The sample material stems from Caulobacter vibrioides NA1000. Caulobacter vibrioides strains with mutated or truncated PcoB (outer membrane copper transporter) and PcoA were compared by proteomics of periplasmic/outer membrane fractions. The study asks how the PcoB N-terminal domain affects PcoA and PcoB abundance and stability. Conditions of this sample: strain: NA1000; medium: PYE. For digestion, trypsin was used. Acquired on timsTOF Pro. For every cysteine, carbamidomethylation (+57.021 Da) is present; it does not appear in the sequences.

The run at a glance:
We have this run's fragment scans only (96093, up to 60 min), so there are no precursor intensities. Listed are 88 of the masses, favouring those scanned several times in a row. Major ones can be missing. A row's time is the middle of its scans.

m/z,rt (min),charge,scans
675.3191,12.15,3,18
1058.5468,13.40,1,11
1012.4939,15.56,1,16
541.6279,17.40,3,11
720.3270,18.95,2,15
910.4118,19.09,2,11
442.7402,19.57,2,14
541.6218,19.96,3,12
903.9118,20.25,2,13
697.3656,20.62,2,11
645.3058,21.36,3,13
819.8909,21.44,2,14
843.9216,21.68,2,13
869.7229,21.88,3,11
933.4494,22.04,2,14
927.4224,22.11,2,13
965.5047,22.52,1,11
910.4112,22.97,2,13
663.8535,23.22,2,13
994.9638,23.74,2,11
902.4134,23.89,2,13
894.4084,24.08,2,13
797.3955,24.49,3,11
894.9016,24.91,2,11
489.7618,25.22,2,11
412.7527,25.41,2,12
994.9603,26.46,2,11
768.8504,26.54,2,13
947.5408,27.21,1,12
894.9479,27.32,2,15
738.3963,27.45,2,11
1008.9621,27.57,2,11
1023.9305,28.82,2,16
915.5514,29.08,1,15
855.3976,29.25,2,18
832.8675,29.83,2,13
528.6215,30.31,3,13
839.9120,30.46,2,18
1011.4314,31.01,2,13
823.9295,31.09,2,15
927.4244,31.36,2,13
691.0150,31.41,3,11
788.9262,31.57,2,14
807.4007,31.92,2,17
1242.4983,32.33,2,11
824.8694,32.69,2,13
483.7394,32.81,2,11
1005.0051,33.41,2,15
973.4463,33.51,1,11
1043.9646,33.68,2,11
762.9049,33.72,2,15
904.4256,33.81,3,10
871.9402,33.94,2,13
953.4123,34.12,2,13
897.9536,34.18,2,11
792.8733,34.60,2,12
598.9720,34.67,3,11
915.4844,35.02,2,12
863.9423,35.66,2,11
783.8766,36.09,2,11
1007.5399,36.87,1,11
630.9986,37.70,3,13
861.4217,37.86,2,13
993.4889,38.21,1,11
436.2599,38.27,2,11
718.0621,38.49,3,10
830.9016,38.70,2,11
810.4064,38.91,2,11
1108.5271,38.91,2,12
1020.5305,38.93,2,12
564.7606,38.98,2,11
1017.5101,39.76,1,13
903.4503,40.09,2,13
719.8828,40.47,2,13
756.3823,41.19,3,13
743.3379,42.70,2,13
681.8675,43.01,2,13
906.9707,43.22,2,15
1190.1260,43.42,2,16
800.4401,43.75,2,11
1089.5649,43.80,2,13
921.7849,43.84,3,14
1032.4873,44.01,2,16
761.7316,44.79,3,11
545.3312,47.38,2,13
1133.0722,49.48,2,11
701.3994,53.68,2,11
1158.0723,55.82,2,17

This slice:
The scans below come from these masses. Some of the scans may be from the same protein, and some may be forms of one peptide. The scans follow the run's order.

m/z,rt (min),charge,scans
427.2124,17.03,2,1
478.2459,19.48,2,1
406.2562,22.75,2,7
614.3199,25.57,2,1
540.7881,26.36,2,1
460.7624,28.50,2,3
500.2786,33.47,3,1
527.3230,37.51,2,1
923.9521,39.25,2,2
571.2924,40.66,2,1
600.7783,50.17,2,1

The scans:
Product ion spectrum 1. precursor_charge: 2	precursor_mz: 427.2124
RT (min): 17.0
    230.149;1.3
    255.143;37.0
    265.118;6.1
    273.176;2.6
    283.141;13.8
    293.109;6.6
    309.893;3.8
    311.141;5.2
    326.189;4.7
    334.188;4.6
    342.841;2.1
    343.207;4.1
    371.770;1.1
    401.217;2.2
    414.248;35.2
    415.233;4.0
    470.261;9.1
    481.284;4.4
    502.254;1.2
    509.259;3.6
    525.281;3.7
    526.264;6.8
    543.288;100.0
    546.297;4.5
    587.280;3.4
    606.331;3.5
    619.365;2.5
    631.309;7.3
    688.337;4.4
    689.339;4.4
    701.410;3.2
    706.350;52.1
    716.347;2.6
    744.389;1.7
Putative IDs:
1. FYEAAPR, 99%
Protein: Glutathione S-transferase (CCNA_00260, A0A0H3C456)
Explained peaks: 255.143: y2-NH3; 283.141: a2; 311.141: b2; 343.207: y3; 414.248: y4; 525.281: y5-H2O; 526.264: y5-NH3; 543.288: y5; 688.337: y6-H2O; 706.350: y6

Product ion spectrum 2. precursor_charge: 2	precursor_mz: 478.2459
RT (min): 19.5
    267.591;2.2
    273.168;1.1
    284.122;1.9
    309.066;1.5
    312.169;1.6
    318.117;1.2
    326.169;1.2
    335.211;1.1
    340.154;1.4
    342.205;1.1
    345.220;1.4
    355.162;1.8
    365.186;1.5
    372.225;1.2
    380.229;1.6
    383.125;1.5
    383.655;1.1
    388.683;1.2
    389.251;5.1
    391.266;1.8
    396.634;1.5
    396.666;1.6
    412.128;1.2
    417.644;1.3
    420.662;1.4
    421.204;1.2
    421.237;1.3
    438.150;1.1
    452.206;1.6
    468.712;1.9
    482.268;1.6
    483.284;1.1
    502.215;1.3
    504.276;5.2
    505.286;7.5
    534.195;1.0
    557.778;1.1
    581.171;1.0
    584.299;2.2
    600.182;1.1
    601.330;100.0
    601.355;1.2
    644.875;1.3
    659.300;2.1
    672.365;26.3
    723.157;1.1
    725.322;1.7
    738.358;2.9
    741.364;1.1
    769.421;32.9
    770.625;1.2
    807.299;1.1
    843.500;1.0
Putative IDs:
1. DAPAPDLTR, 99%
Protein: CTP synthase (pyrG, B8GW64)
Explained peaks: 284.122: b3; 326.169: internal-PDL; 355.162: b4; 372.225: y3-NH3; 389.251: y3; 452.206: b5; 504.276: y4; 584.299: y5-NH3; 601.330: y5; 672.365: y6; 769.421: y7

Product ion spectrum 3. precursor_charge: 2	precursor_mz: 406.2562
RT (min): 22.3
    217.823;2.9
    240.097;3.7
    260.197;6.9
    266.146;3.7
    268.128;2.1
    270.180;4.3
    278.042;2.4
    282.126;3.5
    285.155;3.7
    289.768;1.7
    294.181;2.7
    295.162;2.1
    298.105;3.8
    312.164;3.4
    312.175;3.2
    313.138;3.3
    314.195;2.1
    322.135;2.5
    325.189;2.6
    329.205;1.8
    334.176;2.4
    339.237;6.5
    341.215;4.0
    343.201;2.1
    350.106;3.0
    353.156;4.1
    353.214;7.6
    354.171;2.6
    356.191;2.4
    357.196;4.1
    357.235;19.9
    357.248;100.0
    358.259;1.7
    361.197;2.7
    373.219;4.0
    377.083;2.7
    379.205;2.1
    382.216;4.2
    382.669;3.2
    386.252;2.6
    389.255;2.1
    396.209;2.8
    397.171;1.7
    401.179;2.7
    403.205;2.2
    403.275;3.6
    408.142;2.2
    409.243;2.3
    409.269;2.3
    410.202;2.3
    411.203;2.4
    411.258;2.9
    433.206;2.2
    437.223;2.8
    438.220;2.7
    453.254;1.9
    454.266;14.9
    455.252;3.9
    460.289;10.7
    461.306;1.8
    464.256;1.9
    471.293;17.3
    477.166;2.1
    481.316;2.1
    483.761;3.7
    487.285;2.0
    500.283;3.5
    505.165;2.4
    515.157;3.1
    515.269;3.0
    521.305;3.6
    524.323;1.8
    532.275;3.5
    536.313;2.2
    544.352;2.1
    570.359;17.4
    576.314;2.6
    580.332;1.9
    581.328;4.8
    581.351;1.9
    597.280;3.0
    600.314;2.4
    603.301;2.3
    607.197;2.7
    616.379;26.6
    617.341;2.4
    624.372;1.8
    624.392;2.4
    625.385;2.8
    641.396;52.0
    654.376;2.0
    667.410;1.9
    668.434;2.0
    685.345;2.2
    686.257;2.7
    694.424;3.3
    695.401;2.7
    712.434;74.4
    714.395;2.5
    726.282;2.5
Putative IDs:
1. VAAVNPLK, 99%
Protein: Glutathione S-transferase (CCNA_00260, A0A0H3C456)
Explained peaks: 260.197: y2; 285.155: internal-AVN; 325.189: internal-NPL; 339.237: y3-H2O; 341.215: b4; 356.191: internal-AAVN; 357.248: y3; 454.266: y4-NH3; 471.293: y4; 570.359: y5; 624.372: y6-NH3; 641.396: y6; 695.401: y7-NH3; 712.434: y7

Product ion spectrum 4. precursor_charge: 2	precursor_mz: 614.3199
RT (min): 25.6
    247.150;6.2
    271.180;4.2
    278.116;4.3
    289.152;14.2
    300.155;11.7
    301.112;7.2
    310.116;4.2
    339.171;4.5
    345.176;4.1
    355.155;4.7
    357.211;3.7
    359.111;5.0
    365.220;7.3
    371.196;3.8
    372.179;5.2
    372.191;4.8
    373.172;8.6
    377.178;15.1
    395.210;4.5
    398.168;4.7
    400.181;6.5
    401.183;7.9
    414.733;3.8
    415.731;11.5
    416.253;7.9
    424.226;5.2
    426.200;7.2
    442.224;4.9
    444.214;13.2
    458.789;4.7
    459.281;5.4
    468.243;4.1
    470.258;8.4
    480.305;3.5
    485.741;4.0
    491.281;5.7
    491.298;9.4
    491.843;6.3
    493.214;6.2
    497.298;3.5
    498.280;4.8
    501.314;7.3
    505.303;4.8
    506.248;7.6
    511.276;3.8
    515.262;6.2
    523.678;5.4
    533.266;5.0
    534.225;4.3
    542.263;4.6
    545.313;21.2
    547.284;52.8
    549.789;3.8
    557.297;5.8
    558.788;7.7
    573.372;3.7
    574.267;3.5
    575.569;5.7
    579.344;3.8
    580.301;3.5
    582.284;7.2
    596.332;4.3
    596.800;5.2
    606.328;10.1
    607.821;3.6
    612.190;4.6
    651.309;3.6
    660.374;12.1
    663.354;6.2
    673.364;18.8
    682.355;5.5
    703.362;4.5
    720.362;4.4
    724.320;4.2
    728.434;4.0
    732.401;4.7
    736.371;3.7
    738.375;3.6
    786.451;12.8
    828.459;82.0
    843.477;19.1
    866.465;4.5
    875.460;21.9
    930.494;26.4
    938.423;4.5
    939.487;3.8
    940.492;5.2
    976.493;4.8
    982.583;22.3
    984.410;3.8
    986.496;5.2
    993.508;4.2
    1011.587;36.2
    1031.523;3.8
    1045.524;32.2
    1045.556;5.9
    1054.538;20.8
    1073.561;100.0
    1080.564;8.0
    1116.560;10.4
Putative IDs:
1. VGDQPAIGLSDR, 90%
Protein: tRNA uridine 5-carboxymethylaminomethyl modification enzyme MnmG (mnmG, B8GW33)
Explained peaks: 372.191: a4; 377.178: y3; 400.181: b4; 414.733: y8++; 547.284: y5; 660.374: y6; 720.362: b8-H2O; 738.375: b8; 828.459: y8; 939.487: y9-NH3

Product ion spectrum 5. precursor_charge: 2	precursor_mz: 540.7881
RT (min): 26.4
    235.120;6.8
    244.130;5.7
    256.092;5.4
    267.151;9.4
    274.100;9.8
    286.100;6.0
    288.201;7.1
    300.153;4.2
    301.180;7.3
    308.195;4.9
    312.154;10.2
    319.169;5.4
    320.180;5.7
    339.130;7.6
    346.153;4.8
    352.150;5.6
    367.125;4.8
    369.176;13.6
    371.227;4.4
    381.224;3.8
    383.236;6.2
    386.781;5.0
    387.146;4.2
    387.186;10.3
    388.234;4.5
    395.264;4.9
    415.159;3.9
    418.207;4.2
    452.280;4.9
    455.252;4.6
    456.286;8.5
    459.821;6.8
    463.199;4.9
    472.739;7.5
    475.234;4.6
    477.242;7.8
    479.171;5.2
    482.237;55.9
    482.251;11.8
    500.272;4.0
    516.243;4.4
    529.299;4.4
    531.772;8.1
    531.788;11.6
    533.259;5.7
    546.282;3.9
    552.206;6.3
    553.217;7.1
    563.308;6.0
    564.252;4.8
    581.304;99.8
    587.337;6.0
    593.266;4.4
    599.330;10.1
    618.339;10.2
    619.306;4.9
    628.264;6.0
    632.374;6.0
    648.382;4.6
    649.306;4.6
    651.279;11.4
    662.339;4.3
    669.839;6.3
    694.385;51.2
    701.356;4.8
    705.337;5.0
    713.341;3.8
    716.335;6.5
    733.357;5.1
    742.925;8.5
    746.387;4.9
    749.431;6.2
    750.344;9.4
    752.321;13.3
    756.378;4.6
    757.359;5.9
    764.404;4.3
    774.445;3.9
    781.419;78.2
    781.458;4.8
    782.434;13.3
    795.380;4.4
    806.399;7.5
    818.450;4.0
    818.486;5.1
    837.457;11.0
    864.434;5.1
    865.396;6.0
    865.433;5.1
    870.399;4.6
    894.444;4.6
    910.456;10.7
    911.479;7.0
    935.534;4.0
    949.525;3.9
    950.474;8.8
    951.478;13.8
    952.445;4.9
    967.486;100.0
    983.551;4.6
Putative IDs:
1. IGESLVYSGR, 99%
Protein: tRNA uridine 5-carboxymethylaminomethyl modification enzyme MnmG (mnmG, B8GW33)
Explained peaks: 256.092: internal-GES-H2O; 274.100: internal-GES; 300.153: b3; 319.169: y3; 369.176: b4-H2O; 387.186: b4; 475.234: y9-H2O++; 482.237: y4; 500.272: b5; 531.788: precursor-H2O++; 581.304: y5; 599.330: b6; 694.385: y6; 764.404: y7-NH3; 781.419: y7; 910.456: y8; 950.474: y9-NH3; 967.486: y9

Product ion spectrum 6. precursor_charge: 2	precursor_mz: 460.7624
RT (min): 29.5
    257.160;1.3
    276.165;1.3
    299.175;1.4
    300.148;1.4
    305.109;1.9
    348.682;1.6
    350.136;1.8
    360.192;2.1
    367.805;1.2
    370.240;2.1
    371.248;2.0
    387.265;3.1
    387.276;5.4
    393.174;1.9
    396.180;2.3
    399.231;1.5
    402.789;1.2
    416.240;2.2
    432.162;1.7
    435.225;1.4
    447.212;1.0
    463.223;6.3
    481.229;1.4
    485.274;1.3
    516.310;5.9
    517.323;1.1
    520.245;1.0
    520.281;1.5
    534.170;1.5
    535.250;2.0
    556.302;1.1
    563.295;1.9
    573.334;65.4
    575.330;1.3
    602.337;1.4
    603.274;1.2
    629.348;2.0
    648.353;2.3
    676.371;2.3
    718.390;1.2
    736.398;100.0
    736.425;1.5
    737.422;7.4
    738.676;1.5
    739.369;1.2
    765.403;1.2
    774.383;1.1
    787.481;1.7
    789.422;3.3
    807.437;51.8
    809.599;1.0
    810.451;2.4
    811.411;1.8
Putative IDs:
1. LAYGELVR, 99%
Protein: RNA polymerase sigma factor (CCNA_01721, A0A0H3C794)
Explained peaks: 257.160: y2-NH3; 350.136: internal-YGE; 360.192: y6-NH3++; 370.240: y3-NH3; 387.276: y3; 516.310: y4; 556.302: y5-NH3; 573.334: y5; 718.390: y6-H2O; 736.398: y6; 789.422: y7-H2O; 807.437: y7

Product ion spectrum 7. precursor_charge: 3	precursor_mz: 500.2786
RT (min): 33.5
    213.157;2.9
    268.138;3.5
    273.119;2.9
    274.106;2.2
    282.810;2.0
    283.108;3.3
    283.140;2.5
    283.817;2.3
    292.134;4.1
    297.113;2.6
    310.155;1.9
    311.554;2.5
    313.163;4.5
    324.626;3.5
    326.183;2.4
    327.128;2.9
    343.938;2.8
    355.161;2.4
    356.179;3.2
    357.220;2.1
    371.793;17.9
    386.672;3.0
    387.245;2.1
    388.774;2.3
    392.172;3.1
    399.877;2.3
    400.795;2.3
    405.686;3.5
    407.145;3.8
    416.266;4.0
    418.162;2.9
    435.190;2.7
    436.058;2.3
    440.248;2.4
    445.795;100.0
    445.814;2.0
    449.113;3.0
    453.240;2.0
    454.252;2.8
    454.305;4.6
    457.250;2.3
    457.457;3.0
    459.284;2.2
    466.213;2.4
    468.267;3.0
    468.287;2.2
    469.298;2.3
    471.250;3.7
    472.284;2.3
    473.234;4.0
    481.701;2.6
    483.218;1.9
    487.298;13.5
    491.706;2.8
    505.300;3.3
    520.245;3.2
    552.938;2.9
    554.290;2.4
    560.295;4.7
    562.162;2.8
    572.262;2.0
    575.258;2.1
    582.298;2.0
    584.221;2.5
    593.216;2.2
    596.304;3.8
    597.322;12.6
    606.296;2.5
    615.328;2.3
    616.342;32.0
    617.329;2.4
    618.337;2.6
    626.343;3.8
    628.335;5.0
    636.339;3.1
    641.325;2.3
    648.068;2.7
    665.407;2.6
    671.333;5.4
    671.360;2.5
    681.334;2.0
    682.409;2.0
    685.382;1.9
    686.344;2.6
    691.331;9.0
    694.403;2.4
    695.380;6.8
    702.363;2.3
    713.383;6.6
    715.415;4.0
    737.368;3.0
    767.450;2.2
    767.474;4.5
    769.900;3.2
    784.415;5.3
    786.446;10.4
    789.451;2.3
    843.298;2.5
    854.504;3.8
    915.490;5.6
Putative IDs:
1. IVGGTGVEAVEAIQR, 99%
Protein: Two-component receiver domain protein (CCNA_02659, A0A0H3C9M1)
Explained peaks: 213.157: b2; 416.266: y3; 487.298: y4; 615.328: y12++; 616.342: y5; 713.383: b8; 715.415: y6; 784.415: b9; 786.446: y7; 915.490: y8

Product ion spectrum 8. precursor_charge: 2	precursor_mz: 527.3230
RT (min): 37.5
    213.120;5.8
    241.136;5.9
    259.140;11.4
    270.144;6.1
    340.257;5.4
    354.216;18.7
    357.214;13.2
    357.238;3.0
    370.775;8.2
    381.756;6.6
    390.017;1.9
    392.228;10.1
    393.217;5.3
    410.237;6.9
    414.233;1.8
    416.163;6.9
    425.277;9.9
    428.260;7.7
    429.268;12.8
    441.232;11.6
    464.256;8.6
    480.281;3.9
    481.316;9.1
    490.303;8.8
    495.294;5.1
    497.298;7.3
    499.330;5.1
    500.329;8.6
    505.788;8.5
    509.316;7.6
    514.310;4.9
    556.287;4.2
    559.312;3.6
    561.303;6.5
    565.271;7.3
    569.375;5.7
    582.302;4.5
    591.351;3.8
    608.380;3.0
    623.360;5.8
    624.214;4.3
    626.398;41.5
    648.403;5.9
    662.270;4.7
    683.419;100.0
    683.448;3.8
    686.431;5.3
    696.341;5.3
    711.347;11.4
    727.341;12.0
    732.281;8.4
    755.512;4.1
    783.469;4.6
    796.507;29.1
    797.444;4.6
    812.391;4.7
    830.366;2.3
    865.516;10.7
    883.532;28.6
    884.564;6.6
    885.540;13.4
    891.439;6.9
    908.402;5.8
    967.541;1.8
Putative IDs:
1. GISLGVVGPVR, 90%
Protein: tRNA uridine 5-carboxymethylaminomethyl modification enzyme MnmG (mnmG, B8GW33)
Explained peaks: 354.216: y3-NH3; 357.214: internal-SLGV; 410.237: b5-H2O; 428.260: y4; 490.303: y10-NH3++; 509.316: b6-H2O; 608.380: b7-H2O; 626.398: b7; 683.419: b8; 796.507: y8; 865.516: y9-H2O; 883.532: y9

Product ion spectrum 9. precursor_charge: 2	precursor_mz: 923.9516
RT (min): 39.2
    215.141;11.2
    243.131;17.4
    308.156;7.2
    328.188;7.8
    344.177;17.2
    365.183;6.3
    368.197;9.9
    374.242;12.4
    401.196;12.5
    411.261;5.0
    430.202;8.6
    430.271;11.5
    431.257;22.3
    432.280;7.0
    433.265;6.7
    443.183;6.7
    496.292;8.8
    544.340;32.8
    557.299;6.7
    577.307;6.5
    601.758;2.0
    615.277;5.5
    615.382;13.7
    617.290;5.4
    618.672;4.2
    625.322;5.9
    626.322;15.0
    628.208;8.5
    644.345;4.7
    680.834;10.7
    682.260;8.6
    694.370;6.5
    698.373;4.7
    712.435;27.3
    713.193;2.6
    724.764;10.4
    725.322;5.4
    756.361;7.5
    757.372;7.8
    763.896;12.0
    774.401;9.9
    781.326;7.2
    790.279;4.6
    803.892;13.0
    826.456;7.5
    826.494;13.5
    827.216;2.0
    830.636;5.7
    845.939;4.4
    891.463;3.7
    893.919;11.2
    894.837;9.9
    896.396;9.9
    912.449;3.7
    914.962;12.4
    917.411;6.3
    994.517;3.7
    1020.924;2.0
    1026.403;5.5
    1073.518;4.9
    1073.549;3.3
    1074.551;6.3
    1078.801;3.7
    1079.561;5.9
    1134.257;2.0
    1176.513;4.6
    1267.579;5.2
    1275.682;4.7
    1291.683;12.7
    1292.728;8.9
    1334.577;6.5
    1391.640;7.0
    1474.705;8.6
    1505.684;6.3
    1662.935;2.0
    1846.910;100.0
Putative IDs:
1. LETIGEMSCNPAIGGLGK, 99%
Protein: tRNA uridine 5-carboxymethylaminomethyl modification enzyme MnmG (mnmG, B8GW33)
Explained peaks: 215.141: a2; 243.131: b2; 344.177: b3; 374.242: y4; 431.257: y5; 544.340: y6; 615.382: y7; 625.322: b6-H2O; 712.435: y8; 756.361: b7-H2O; 826.494: y9; 914.962: precursor-H2O++; 1073.549: y11; 1846.910: precursor

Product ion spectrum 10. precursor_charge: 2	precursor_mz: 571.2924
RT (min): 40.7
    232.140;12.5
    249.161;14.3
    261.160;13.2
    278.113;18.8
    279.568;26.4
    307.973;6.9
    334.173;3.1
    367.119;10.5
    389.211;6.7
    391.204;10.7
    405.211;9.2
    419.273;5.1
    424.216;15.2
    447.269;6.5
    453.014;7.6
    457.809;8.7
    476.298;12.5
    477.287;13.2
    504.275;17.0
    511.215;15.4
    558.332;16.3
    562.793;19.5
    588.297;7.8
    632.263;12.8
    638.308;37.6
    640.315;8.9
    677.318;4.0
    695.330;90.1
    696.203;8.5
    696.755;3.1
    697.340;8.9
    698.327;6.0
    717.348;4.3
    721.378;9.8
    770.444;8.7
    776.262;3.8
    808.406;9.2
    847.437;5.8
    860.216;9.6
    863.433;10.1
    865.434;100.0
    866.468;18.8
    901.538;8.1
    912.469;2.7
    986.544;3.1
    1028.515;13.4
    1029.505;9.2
Putative IDs:
1. LYGLGFQMGR, 99%
Protein: tRNA uridine 5-carboxymethylaminomethyl modification enzyme MnmG (mnmG, B8GW33)
Explained peaks: 232.140: y2; 249.161: a2; 334.173: b3; 504.275: b5; 638.308: y5; 695.330: y6; 808.406: y7; 865.434: y8; 1028.515: y9

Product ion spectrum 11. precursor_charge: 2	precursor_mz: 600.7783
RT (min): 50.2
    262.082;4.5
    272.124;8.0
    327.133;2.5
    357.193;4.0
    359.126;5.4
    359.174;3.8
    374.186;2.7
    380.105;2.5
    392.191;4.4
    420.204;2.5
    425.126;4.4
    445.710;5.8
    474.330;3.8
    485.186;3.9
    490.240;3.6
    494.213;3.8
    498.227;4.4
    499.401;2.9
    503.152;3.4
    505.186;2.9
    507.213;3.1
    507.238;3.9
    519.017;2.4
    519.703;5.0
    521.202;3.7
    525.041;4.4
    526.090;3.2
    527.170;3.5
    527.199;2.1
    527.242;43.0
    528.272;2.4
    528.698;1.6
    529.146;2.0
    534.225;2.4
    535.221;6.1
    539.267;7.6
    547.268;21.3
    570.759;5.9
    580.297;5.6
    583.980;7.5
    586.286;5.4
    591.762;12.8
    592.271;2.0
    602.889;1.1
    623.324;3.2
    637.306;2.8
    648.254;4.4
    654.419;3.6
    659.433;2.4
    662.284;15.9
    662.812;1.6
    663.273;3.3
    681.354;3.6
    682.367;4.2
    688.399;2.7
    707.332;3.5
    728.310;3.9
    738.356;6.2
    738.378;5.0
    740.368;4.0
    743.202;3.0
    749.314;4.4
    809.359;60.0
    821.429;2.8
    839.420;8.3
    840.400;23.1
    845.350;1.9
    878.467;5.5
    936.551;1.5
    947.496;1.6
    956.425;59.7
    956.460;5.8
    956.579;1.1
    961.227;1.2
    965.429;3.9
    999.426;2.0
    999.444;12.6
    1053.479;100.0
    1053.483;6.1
Putative IDs:
1. FPFFDGWER, 99%
Protein: Glutathione S-transferase (CCNA_00260, A0A0H3C456)
Explained peaks: 374.186: b3-H2O; 392.191: b3; 490.240: y3; 527.242: y8++; 539.267: b4; 547.268: y4; 591.762: precursor-H2O++; 592.271: precursor-NH3++; 662.284: y5; 809.359: y6; 956.425: y7; 1053.479: y8

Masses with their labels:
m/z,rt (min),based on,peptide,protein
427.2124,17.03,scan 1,FYEAAPR,Glutathione S-transferase (A0A0H3C456)
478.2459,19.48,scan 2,DAPAPDLTR,pyrG
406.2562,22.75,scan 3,VAAVNPLK,Glutathione S-transferase (A0A0H3C456)
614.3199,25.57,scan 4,VGDQPAIGLSDR,mnmG
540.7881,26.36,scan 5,IGESLVYSGR,mnmG
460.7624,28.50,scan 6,LAYGELVR,RNA polymerase sigma factor (A0A0H3C794)
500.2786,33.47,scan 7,IVGGTGVEAVEAIQR,Two-component receiver domain protein (A0A0H3C9M1)
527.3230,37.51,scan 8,GISLGVVGPVR,mnmG
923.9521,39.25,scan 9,LETIGEMSCNPAIGGLGK,mnmG
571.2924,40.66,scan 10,LYGLGFQMGR,mnmG
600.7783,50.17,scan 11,FPFFDGWER,Glutathione S-transferase (A0A0H3C456)

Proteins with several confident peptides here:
- Scans 1, 3 and 11: 3 peptides of Glutathione S-transferase (CCNA_00260, A0A0H3C456). These scans cover residues 45-52, 187-193 and 215-223 of its 228 residues.
- Scans 4, 5, 8, 9 and 10: 5 peptides of tRNA uridine 5-carboxymethylaminomethyl modification enzyme MnmG (mnmG, B8GW33). These scans cover residues 37-54, 173-194, 256-265 and 449-459 of its 618 residues.